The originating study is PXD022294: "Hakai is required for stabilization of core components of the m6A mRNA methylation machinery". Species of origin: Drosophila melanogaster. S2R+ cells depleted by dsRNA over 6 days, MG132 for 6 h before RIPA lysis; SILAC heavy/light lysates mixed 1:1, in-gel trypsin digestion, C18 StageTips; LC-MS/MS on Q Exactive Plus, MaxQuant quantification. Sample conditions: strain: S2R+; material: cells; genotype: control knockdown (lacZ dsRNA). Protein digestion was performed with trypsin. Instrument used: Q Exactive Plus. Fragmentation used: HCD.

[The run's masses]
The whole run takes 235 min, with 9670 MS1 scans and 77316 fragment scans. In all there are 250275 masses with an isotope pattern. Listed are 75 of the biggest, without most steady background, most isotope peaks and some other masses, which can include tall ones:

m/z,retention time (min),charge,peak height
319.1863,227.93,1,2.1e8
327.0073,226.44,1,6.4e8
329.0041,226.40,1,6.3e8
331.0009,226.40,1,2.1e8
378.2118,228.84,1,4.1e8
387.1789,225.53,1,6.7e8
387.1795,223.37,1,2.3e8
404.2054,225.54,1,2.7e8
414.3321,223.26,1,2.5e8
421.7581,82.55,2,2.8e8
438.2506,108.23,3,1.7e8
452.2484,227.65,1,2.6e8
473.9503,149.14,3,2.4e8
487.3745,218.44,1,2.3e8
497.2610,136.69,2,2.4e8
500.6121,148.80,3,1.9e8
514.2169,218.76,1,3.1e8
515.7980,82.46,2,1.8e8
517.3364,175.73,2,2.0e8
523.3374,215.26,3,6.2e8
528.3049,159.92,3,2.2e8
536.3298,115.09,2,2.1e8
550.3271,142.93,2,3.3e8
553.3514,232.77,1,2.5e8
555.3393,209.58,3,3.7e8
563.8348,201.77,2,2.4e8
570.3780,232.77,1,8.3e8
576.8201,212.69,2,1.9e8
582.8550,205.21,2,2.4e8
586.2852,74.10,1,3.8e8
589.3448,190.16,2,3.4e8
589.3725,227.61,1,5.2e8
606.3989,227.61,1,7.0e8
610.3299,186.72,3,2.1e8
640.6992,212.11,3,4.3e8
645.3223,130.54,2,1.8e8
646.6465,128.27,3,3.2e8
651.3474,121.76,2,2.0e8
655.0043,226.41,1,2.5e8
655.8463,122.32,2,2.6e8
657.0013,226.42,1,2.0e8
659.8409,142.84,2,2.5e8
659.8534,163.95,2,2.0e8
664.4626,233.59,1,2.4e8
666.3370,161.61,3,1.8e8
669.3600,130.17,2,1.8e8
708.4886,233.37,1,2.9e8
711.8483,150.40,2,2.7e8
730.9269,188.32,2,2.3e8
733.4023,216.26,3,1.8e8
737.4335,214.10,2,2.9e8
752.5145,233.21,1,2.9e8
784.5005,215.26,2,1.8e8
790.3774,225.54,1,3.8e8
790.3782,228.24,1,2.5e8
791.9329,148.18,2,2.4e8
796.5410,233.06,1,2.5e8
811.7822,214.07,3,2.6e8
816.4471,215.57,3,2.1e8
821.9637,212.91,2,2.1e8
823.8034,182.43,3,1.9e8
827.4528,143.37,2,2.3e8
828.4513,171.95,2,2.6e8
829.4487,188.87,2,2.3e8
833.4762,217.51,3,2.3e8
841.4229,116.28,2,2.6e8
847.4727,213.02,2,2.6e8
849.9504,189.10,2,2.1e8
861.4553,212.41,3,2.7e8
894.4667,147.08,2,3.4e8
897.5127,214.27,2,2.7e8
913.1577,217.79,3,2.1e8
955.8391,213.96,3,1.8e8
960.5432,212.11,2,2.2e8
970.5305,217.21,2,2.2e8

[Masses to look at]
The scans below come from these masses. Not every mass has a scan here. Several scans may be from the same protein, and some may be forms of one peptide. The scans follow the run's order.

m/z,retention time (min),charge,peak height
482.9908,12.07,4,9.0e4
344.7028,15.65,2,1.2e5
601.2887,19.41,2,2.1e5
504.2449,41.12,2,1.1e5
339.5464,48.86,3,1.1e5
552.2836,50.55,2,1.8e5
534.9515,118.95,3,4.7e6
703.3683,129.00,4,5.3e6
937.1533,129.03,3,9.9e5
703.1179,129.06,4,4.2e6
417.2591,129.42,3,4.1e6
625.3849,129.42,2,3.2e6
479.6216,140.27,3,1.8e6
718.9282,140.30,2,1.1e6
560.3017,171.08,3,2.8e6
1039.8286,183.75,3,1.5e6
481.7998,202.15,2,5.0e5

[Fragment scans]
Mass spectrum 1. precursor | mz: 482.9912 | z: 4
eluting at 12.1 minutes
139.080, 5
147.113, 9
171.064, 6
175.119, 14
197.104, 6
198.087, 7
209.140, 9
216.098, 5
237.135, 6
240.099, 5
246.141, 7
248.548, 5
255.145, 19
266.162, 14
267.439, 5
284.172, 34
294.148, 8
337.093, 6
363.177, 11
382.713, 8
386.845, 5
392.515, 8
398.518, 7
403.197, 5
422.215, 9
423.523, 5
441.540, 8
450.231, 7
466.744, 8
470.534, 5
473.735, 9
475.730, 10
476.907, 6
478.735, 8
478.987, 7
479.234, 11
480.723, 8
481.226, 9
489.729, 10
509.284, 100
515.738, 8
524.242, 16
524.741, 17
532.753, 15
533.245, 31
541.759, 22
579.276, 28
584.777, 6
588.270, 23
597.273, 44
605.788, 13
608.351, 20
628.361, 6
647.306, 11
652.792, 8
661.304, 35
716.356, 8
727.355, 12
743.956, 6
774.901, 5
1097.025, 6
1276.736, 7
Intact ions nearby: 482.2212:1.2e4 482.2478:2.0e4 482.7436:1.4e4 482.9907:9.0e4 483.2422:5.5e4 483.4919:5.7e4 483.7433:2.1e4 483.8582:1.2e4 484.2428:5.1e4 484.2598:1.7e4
Assignments: 147.11 [y1]; 284.17 [y2]; 509.28 [y4]; 255.15 [y4 2+]; 608.35 [y5]; 246.14 [y6 3+]; 579.28 [b5]; 489.73 [b9 2+]; 533.25 [b10 2+]; 597.27 [b11 2+]; 398.52 [b11 3+]; 661.30 [b12 2+]; 266.16 [y2-H2O]; 480.72 [b9-H2O 2+]; 524.24 [b10-H2O 2+]; 588.27 [b11-H2O 2+]; 652.79 [b12-NH3 2+]; 478.74 [parent-NH3 4+]; 198.09 [int(QS-H2O)]; 216.10 [int(QS)]; 363.18 [int(HPQ)]; 478.99 [parent-NH3 4+ isotope]; 479.23 [parent-NH3 4+ 2nd isotope]; 481.23 [b9-H2O 2+ isotope]; 524.74 [b10-H2O 2+ isotope]
First choice: NRGNHPQSSSQQVPQHK
Assignment confidence: firm
Source protein: Exosome complex component 10 homolog (Rrp6, Q9VFF3)

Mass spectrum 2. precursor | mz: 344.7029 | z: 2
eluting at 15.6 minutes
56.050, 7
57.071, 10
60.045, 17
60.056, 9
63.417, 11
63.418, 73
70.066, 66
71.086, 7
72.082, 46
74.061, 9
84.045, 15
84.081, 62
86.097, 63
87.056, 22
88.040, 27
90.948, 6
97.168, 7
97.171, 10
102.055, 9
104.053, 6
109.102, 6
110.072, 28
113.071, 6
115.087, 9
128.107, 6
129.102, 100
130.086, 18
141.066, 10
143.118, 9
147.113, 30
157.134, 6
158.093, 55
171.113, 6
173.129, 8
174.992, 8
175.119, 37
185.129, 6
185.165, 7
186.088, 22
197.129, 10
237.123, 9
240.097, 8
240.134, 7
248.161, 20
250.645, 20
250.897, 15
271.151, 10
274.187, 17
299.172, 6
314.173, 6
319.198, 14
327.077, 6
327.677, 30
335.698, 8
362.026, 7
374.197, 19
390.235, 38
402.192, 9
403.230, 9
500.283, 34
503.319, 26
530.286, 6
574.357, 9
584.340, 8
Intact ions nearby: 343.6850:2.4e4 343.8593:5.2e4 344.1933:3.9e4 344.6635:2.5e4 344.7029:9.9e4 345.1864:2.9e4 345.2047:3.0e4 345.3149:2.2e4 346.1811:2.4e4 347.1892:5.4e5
Assignments: 147.11 [y1]; 248.16 [y2]; 319.20 [y3]; 390.24 [y4]; 503.32 [y5]; 574.36 [y6]; 186.09 [b2]; 299.17 [b3]; 129.10 [y1-H2O]; 130.09 [y1-NH3]; 87.06 [a1]; 158.09 [a2]; 335.70 [parent-H2O 2+]; 74.06 [immonium T]; 84.08 [immonium K-NH3]; 86.10 [immonium L/I]
First choice: NAIAATK
Assignment confidence: firm
Source protein: Exosome complex component 10 homolog (Rrp6, Q9VFF3)

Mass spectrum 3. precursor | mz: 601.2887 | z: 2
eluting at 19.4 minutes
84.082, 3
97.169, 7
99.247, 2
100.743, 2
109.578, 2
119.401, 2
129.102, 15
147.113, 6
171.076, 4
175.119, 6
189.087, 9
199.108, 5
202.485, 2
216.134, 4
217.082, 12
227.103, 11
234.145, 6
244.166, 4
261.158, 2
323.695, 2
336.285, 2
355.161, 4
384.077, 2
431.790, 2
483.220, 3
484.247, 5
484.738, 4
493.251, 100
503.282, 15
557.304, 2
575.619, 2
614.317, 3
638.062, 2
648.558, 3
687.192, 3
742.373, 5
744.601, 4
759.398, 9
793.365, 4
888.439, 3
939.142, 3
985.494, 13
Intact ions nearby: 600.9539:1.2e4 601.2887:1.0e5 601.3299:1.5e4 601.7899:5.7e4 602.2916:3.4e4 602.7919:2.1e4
Assignments: 147.11 [y1]; 234.15 [y2]; 503.28 [y5]; 759.40 [y7]; 888.44 [y8]; 985.49 [y9]; 493.25 [y9 2+]; 217.08 [b2]; 129.10 [y1-H2O]; 216.13 [y2-H2O]; 614.32 [y6-NH3]; 742.37 [y7-NH3]; 484.25 [y9-H2O 2+]; 484.74 [y9-NH3 2+]; 189.09 [a2]; 199.11 [int(PT)]; 227.10 [int(PE)]; 355.16 [int(PEQ)]; 483.22 [int(PEQQ)]; 84.08 [immonium K-NH3]
First choice: TDPEQQPTASK
Assignment confidence: firm
Source protein: Exosome complex component 10 homolog (Rrp6, Q9VFF3)

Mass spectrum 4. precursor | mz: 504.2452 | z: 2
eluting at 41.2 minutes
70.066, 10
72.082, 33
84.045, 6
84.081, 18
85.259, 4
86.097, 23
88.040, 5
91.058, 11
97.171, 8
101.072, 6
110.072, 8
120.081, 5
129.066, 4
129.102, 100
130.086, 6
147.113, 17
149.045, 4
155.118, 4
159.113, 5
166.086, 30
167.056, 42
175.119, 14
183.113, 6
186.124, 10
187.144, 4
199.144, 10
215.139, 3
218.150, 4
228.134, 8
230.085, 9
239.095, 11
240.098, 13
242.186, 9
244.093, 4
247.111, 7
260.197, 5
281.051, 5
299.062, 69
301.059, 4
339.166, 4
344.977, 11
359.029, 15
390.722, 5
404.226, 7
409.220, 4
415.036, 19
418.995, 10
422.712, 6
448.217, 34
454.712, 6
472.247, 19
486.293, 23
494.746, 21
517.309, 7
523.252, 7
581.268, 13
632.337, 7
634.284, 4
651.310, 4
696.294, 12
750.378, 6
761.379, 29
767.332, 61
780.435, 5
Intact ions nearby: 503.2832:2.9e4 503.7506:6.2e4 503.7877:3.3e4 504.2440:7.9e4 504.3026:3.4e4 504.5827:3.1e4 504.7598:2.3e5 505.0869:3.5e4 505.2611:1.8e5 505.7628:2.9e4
Assignments: 175.12 [y1]; 404.23 [y3]; 517.31 [y4]; 632.34 [y5]; 761.38 [y6]; 454.71 [y7 2+]; 247.11 [b2]; 422.71 [y7-CH4SO 2+]; 183.11 [b2-CH4SO]; 472.25 [parent-CH4SO 2+]; 72.08 [immonium V]; 84.05 [immonium E-H2O]; 86.10 [immonium L/I]; 88.04 [immonium D]; 101.07 [immonium Q]
First choice: VM(ox)EDLTQR
Assignment confidence: firm
Source protein: Exosome complex component 10 homolog (Rrp6, Q9VFF3)
Likely interfering peptide: LKADGDSFR (2+, m/z 504.76): 242.19 [b2]; 409.22 [y3]; 581.27 [y5]; 696.29 [y6]; 767.33 [y7]

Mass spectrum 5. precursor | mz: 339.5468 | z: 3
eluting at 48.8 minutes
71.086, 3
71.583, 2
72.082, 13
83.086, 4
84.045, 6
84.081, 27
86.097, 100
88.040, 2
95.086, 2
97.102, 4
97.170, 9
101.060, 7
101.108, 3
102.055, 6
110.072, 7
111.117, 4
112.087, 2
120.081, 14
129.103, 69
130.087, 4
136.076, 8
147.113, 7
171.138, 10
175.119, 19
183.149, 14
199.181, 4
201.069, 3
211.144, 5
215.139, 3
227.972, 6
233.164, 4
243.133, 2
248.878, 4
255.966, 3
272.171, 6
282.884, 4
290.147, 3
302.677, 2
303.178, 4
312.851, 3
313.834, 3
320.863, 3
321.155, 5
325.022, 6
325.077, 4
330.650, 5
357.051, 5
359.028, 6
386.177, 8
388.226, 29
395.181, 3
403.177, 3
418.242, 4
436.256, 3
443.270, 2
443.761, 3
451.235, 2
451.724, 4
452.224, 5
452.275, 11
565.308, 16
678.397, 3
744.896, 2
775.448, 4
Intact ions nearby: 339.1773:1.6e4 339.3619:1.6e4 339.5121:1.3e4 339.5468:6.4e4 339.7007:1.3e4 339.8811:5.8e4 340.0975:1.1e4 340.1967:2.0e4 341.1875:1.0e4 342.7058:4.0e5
Assignments: 175.12 [y1]; 290.15 [y2]; 418.24 [y3]; 565.31 [y4]; 678.40 [y5]; 775.45 [y6]; 388.23 [y6 2+]; 452.28 [y7 2+]; 443.27 [y7-H2O 2+]; 443.76 [y7-NH3 2+]; 84.08 [immonium K-NH3]; 86.10 [immonium L/I]; 88.04 [immonium D]; 101.11 [immonium K]; 112.09 [immonium R-NH3]; 120.08 [immonium F]
First choice: IKPIFKDR
Assignment confidence: firm
Source protein: Vacuolar protein sorting-associated protein 11 homolog (Vps11, Q8SX81)

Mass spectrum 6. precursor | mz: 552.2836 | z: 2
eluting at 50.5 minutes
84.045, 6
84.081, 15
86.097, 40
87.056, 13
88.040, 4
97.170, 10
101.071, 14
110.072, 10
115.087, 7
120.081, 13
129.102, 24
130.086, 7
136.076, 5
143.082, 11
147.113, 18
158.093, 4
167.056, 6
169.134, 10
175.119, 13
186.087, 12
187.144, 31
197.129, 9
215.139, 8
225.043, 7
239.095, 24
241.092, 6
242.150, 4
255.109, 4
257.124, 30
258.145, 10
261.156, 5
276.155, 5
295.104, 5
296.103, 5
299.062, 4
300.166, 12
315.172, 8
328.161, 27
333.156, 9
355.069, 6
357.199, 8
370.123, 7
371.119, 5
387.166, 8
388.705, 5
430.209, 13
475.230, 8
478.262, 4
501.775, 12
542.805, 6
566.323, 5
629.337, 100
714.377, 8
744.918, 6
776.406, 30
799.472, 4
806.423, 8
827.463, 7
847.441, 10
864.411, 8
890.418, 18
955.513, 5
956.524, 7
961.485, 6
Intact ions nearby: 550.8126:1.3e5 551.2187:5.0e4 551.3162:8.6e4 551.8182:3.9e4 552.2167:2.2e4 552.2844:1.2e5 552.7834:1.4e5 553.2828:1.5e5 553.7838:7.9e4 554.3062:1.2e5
Assignments: 175.12 [y1]; 629.34 [y6]; 315.17 [y6 2+]; 776.41 [y7]; 388.71 [y7 2+]; 847.44 [y8]; 961.49 [y9]; 143.08 [b2]; 257.12 [b3]; 328.16 [b4]; 475.23 [b5]; 158.09 [y1-NH3]; 115.09 [a2]; 300.17 [a4]; 333.16 [int(NAF)]; 430.21 [int(NAFP)]; 84.05 [immonium Q-NH3]; 87.06 [immonium N]; 101.07 [immonium Q]; 120.08 [immonium F]
First choice: AANAFPQGTAR
Assignment confidence: firm
Source protein: Exosome complex component 10 homolog (Rrp6, Q9VFF3)

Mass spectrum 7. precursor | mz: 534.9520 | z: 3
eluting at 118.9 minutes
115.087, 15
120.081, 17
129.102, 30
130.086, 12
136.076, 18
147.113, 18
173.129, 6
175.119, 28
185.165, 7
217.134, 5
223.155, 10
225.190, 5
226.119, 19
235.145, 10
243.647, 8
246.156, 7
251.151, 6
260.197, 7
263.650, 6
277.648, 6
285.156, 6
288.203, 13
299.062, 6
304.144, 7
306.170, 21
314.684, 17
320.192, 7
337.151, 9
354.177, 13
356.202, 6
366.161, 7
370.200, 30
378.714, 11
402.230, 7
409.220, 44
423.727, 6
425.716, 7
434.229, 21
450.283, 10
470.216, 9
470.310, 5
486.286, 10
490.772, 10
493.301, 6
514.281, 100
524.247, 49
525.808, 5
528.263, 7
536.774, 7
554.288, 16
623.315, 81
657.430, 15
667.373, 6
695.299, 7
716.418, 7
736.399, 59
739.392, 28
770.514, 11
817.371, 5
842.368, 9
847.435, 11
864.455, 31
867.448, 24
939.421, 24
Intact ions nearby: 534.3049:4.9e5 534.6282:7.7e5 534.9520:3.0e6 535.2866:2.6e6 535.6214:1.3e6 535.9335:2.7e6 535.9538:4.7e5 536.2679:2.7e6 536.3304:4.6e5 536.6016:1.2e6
Assignments: 175.12 [y1]; 246.16 [y2]; 409.22 [y3]; 524.25 [y4]; 623.32 [y5]; 736.40 [y6]; 864.46 [y7]; 304.14 [b2]; 514.28 [b4]; 306.17 [b5 2+]; 739.39 [b6]; 370.20 [b6 2+]; 867.45 [b7]; 434.23 [b7 2+]; 490.77 [b8 2+]; 847.44 [y7-NH3]; 423.73 [y7-H2O 2+]; 536.77 [y9-NH3 2+]; 450.28 [b4-CH4SO]; 425.72 [b7-NH3 2+]; 486.29 [a4]; 226.12 [int(PQ)]; 354.18 [int(PQQ)]; 136.08 [immonium Y]
First choice: M(ox)RPLPQQLVDYAR
Assignment confidence: firm
Source protein: Exosome complex component 10 homolog (Rrp6, Q9VFF3)
Likely interfering peptide: RLM(ox)HIPFDEFER (3+, m/z 535.93): 554.29 [b4]; 667.37 [b5]; 695.30 [y5]; 842.37 [y6]; 939.42 [y7]

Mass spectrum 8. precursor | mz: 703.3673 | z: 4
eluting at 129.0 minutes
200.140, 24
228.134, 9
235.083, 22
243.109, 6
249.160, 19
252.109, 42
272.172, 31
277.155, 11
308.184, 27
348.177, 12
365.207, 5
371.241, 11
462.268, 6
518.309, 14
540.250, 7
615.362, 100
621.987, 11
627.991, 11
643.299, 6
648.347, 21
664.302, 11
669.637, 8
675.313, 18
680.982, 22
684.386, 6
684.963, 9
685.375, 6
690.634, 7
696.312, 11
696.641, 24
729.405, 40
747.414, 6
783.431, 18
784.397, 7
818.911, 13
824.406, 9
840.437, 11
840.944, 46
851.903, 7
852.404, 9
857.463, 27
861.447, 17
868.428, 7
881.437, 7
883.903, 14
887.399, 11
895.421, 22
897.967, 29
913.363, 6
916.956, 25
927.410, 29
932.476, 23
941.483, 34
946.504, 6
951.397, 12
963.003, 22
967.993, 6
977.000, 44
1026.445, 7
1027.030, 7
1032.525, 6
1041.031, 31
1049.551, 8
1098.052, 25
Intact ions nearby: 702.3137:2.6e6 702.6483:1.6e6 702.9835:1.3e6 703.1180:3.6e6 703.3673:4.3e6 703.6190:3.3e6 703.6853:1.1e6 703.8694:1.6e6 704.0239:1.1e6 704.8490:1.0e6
Assignments: 272.17 [y2]; 371.24 [y3]; 518.31 [y4]; 615.36 [y5]; 308.18 [y5 2+]; 729.41 [y6]; 365.21 [y6 2+]; 857.46 [y7]; 861.45 [y22 3+]; 228.13 [b2]; 685.38 [b11 2+]; 783.43 [b13 2+]; 840.94 [b14 2+]; 897.97 [b15 2+]; 941.48 [b16 2+]; 627.99 [b16 3+]; 977.00 [b17 2+]; 1041.03 [b18 2+]; 1098.05 [b19 2+]; 840.44 [y7-NH3]; 932.48 [b16-H2O 2+]; 967.99 [b17-H2O 2+]; 1032.53 [b18-NH3 2+]; 200.14 [a2]; 243.11 [int(QN)]
First choice: NIVRPQTQFREPVDNSAQNPFVPR as its M+1 isotope
Assignment confidence: firm
Source protein: Exosome complex component 10 homolog (Rrp6, Q9VFF3)

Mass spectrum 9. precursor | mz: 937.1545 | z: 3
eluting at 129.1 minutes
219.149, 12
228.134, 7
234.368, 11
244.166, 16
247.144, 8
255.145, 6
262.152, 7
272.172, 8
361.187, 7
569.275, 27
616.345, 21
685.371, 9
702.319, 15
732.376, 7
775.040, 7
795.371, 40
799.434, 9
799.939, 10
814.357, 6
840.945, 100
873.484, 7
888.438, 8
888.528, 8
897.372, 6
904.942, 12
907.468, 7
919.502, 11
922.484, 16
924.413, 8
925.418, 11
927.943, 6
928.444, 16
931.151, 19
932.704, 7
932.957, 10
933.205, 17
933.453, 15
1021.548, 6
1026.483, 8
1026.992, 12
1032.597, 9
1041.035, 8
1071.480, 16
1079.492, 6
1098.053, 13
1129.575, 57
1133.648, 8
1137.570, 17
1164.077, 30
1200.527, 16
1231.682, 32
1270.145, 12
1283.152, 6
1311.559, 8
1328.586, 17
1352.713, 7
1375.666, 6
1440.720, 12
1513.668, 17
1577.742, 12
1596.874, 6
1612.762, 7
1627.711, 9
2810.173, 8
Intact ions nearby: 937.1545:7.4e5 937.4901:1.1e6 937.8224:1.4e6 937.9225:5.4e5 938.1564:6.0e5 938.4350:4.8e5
Assignments: 272.17 [y2]; 1129.58 [y10]; 1440.72 [y13]; 1164.08 [y20 2+]; 228.13 [b2]; 685.37 [b11 2+]; 840.95 [b14 2+]; 1041.04 [b18 2+]; 1098.05 [b19 2+]; 255.15 [y2-NH3]; 1283.15 [y22-NH3 2+]; 919.50 [b8-H2O]; 1352.71 [b11-NH3]; 1137.57 [b20-H2O 2+]; 931.15 [parent-H2O 3+]
First choice: NIVRPQTQFREPVDNSAQNPFVPR
Assignment confidence: good
Source protein: Exosome complex component 10 homolog (Rrp6, Q9VFF3)

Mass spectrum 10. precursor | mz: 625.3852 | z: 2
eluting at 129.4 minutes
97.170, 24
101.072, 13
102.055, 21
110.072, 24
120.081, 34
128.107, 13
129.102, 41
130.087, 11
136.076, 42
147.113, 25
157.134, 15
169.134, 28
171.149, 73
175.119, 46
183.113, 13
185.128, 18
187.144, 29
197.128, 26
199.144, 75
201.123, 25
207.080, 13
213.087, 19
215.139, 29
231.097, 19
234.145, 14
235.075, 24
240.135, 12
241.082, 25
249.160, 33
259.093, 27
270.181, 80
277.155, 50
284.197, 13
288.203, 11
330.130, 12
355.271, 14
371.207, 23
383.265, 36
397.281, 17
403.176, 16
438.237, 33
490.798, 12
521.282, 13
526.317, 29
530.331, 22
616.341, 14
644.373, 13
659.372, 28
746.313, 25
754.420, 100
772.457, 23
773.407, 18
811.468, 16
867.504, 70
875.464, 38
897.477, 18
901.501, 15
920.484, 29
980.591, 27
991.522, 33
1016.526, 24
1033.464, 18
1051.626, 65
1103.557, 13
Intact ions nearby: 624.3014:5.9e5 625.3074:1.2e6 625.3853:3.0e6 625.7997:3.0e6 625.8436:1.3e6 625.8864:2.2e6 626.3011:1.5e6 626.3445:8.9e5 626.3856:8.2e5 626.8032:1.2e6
Assignments: 147.11 [y1]; 234.15 [y2]; 371.21 [y3]; 754.42 [y7]; 867.50 [y8]; 980.59 [y9]; 490.80 [y9 2+]; 1051.63 [y10]; 526.32 [y10 2+]; 199.14 [b2]; 270.18 [b3]; 383.27 [b4]; 129.10 [y1-H2O]; 130.09 [y1-NH3]; 171.15 [a2]; 355.27 [a4]; 284.20 [int(VAL)]; 397.28 [int(VALI)]; 110.07 [immonium H]
First choice: VVALIGNVLHSK
Assignment confidence: firm
Source protein: Exosome complex component 10 homolog (Rrp6, Q9VFF3)

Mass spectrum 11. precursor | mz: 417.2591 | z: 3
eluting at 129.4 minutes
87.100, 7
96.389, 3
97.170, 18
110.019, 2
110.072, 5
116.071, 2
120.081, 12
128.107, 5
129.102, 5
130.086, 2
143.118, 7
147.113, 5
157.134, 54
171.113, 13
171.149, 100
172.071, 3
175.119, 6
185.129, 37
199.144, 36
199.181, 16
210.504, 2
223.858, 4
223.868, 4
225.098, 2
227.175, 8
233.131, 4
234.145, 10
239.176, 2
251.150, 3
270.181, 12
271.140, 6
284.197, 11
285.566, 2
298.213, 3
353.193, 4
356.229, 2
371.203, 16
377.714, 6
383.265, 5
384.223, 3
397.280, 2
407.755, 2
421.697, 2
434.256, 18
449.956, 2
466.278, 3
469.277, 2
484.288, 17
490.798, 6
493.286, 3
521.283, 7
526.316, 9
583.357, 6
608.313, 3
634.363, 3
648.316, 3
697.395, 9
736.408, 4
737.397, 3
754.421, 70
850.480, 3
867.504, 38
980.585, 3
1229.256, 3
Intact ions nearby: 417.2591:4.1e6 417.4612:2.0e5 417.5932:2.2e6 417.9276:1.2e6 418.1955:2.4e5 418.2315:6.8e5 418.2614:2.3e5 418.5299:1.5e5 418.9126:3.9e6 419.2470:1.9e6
The same neutral mass as scan 10, at another charge and at about the same time. The peaks in common include that scan's y1, y2, y3, y7, y8, y9, y9 2+ and y10 2+.
Assignments: 147.11 [y1]; 234.15 [y2]; 371.20 [y3]; 484.29 [y4]; 583.36 [y5]; 697.40 [y6]; 754.42 [y7]; 377.71 [y7 2+]; 867.50 [y8]; 434.26 [y8 2+]; 980.59 [y9]; 490.80 [y9 2+]; 526.32 [y10 2+]; 199.14 [b2]; 270.18 [b3]; 383.27 [b4]; 129.10 [y1-H2O]; 130.09 [y1-NH3]; 353.19 [y3-H2O]; 466.28 [y4-H2O]; 736.41 [y7-H2O]; 737.40 [y7-NH3]; 850.48 [y8-NH3]; 171.15 [a2]; 143.12 [int(VA-CO)]; 157.13 [int(AL-CO)]; 171.11 [int(VA)]; 172.07 [int(GN)]; 185.13 [int(AL)]; 199.18 [int(LI-CO)]; 225.10 [int(HS)]; 227.18 [int(LI)]; 251.15 [int(LH)]; 271.14 [int(GNV)]; 284.20 [int(VAL)]; 298.21 [int(ALI)]; 384.22 [int(IGNV)]; 397.28 [int(VALI)]; 110.07 [immonium H]
First choice: VVALIGNVLHSK
Assignment confidence: firm
Source protein: Exosome complex component 10 homolog (Rrp6, Q9VFF3)

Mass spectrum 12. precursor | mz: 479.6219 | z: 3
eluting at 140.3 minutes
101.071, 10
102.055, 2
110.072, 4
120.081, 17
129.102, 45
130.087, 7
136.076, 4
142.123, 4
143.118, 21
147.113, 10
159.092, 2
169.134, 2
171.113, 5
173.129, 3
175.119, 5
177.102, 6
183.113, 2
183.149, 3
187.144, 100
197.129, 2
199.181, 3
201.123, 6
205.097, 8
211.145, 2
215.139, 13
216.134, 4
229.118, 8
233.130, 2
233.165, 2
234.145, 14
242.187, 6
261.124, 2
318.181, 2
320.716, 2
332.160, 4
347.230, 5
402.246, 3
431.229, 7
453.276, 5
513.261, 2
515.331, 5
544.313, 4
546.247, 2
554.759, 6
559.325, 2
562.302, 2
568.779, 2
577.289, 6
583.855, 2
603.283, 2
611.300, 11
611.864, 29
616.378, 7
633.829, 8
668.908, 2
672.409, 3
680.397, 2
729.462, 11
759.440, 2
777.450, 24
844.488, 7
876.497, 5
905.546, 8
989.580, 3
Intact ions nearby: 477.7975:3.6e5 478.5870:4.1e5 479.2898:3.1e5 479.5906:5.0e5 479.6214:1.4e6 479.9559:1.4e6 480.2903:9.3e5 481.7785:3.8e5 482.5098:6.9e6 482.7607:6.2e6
Assignments: 147.11 [y1]; 234.15 [y2]; 347.23 [y3]; 680.40 [y6]; 777.45 [y7]; 905.55 [y8]; 453.28 [y8 2+]; 611.86 [y11 2+]; 215.14 [b2]; 129.10 [y1-H2O]; 130.09 [y1-NH3]; 216.13 [y2-H2O]; 759.44 [y7-H2O]; 197.13 [b2-H2O]; 187.14 [a2]; 143.12 [int(IG-CO)]; 171.11 [int(IG)]; 173.13 [int(IS-CO)]; 177.10 [int(GF-CO)]; 183.11 [int(IS-H2O)]; 201.12 [int(IS)]; 205.10 [int(GF)]; 233.13 [int(PY-CO)]; 242.19 [int(IK)]; 261.12 [int(PY)]; 318.18 [int(IGF)]; 332.16 [int(PYA)]; 431.23 [int(PYAV)]; 544.31 [int(PYAVI)]; 120.08 [immonium F]; 136.08 [immonium Y]
First choice: TIGFIKPYAVISK
Assignment confidence: firm
Source protein: Vacuolar protein sorting-associated protein 11 homolog (Vps11, Q8SX81)
Likely interfering peptide: IDLTLLNR (2+, m/z 479.29): 175.12 [y1]; 229.12 [b2]; 402.25 [y3]; 515.33 [y4]; 616.38 [y5]; 729.46 [y6]; 844.49 [y7]

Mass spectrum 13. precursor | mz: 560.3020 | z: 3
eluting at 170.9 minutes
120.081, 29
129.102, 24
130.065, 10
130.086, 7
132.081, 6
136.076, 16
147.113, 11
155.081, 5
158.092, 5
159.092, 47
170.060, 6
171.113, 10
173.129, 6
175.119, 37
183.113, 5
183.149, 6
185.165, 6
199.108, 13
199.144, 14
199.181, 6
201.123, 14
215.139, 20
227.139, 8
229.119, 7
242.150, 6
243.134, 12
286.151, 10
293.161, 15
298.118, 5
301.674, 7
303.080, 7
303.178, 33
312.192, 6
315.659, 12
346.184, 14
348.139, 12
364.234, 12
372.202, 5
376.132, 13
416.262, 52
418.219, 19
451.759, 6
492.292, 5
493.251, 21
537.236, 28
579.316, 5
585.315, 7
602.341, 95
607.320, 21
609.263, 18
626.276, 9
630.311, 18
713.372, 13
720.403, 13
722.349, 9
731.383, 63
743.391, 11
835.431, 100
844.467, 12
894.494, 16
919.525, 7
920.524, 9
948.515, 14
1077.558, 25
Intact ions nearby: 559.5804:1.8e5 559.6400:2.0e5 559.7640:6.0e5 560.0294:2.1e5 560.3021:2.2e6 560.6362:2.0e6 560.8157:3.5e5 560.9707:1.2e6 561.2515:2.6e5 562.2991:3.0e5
Assignments: 175.12 [y1]; 303.18 [y2]; 416.26 [y3]; 602.34 [y4]; 301.67 [y4 2+]; 731.38 [y5]; 844.47 [y6]; 364.23 [b3]; 492.29 [b5]; 607.32 [b6]; 720.40 [b7]; 835.43 [b8]; 418.22 [b8 2+]; 948.52 [b9]; 1077.56 [b10]; 158.09 [y1-NH3]; 286.15 [y2-NH3]; 585.32 [y4-NH3]; 293.16 [y4-NH3 2+]; 713.37 [y5-H2O]; 199.18 [a2]; 920.52 [a9]; 201.12 [int(DL-CO)]; 215.14 [int(IE-CO)]; 229.12 [int(DL)]; 242.15 [int(LQ)]; 243.13 [int(IE)]; 159.09 [immonium W]
First choice: ILHGADLDIEWLQR
Assignment confidence: firm
Source protein: Exosome complex component 10 homolog (Rrp6, Q9VFF3)

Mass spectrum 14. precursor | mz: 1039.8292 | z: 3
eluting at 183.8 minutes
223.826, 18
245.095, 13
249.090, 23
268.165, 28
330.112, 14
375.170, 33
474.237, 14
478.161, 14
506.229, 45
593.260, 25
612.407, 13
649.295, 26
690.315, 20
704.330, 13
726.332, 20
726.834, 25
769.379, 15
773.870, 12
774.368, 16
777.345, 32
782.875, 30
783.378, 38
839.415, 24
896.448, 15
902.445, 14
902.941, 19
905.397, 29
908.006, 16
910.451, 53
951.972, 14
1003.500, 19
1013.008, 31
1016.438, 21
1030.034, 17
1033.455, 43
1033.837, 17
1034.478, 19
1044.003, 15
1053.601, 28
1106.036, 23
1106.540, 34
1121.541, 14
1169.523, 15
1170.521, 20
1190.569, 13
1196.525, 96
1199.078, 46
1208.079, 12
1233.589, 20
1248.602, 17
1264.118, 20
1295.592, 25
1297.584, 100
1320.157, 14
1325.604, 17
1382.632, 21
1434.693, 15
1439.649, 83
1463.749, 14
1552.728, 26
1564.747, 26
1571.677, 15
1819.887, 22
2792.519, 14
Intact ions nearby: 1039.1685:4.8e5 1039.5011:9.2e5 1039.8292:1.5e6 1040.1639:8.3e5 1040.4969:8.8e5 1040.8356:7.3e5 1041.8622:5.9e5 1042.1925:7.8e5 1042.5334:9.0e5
Assignments: 375.17 [y2]; 474.24 [y3]; 690.32 [y5]; 777.35 [y6]; 905.40 [y7]; 1033.46 [y8]; 1196.53 [y9]; 1295.59 [y10]; 1382.63 [y11]; 1439.65 [y12]; 1552.73 [y13]; 1819.89 [y16]; 910.45 [y16 2+]; 1320.16 [y23 2+]; 1434.69 [y25 2+]; 249.09 [b2]; 478.16 [b4]; 704.33 [b6]; 1297.58 [b11]; 649.30 [b11 2+]; 726.33 [b13 2+]; 1564.75 [b14]; 782.88 [b14 2+]; 839.42 [b15 2+]; 1106.54 [b20 2+]; 1016.44 [y8-NH3]; 896.45 [b8-CH4SO]; 1233.59 [b11-CH4SO]; 773.87 [b14-H2O 2+]; 774.37 [b14-NH3 2+]; 902.45 [b17-H2O 2+]; 951.97 [b18-H2O 2+]; 268.17 [int(PGL)]; 726.83 [b13 2+ isotope]; 783.38 [b14 2+ isotope]; 902.94 [b17-H2O 2+ isotope]
First choice: M(ox)TNDLLQQHAEPGLLGSVYQQSTDVC(nem)K as its M+1 isotope
Assignment confidence: firm
Source protein: Exosome complex component 10 homolog (Rrp6, Q9VFF3)

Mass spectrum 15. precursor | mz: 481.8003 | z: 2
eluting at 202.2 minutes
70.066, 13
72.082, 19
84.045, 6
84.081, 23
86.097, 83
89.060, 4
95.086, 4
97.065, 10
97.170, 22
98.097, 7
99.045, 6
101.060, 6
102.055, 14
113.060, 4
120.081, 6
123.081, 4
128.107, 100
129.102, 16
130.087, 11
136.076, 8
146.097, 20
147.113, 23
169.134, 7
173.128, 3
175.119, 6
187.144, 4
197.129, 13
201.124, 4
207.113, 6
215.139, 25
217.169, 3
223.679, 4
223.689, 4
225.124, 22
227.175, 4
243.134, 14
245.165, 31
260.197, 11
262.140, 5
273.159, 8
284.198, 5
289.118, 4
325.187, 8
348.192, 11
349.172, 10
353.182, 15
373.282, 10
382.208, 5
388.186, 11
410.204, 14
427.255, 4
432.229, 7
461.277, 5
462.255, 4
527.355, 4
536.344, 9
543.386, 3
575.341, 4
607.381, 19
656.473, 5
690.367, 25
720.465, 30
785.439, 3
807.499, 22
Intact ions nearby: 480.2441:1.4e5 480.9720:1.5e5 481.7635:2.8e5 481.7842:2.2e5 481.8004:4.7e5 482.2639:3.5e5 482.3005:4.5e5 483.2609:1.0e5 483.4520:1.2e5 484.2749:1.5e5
Assignments: 147.11 [y1]; 260.20 [y2]; 373.28 [y3]; 536.34 [y4]; 607.38 [y5]; 720.47 [y6]; 807.50 [y7]; 243.13 [b2]; 427.26 [b4]; 129.10 [y1-H2O]; 130.09 [y1-NH3]; 225.12 [b2-H2O]; 128.11 [a1]; 215.14 [a2]; 173.13 [int(SL-CO)]; 201.12 [int(SL)]; 227.18 [int(LL)]; 348.19 [int(LAY)]; 461.28 [int(LAYL)]; 84.08 [immonium K-NH3]; 86.10 [immonium L/I]; 136.08 [immonium Y]
First choice: (ac)-LSLAYLLK
Assignment confidence: good
Source protein: Exosome complex component 10 homolog (Rrp6, Q9VFF3)

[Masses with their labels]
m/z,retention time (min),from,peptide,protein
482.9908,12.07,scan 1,NRGNHPQSSSQQVPQHK,Rrp6
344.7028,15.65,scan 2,NAIAATK,Rrp6
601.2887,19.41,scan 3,TDPEQQPTASK,Rrp6
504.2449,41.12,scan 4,VM(ox)EDLTQR,Rrp6
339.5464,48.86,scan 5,IKPIFKDR,Vps11
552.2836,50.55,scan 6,AANAFPQGTAR,Rrp6
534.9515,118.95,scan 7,M(ox)RPLPQQLVDYAR,Rrp6
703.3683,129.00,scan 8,NIVRPQTQFREPVDNSAQNPFVPR as its M+1 isotope,Rrp6
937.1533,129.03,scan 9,NIVRPQTQFREPVDNSAQNPFVPR,Rrp6
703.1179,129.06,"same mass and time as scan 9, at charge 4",NIVRPQTQFREPVDNSAQNPFVPR,Rrp6
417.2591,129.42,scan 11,VVALIGNVLHSK,Rrp6
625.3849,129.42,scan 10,VVALIGNVLHSK,Rrp6
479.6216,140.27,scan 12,TIGFIKPYAVISK,Vps11
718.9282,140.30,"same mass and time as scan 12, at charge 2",TIGFIKPYAVISK,Vps11
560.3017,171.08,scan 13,ILHGADLDIEWLQR,Rrp6
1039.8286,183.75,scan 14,M(ox)TNDLLQQHAEPGLLGSVYQQSTDVC(nem)K as its M+1 isotope,Rrp6
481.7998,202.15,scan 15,(ac)-LSLAYLLK,Rrp6

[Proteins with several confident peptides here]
- Scans 1, 2, 3, 4, 6, 7, 8, 9, 10, 11, 13, 14 and 15: 11 peptides of Exosome complex component 10 homolog (Rrp6, Q9VFF3). These scans cover residues 41-58, 70-89, 188-211, 347-360, 384-391, 409-421, 434-460, 744-754 and 824-840 of its 900 residues.
- Scans 5 and 12: 2 peptides of Vacuolar protein sorting-associated protein 11 homolog (Vps11, Q8SX81). These scans cover residues 410-422 and 682-689 of its 830 residues.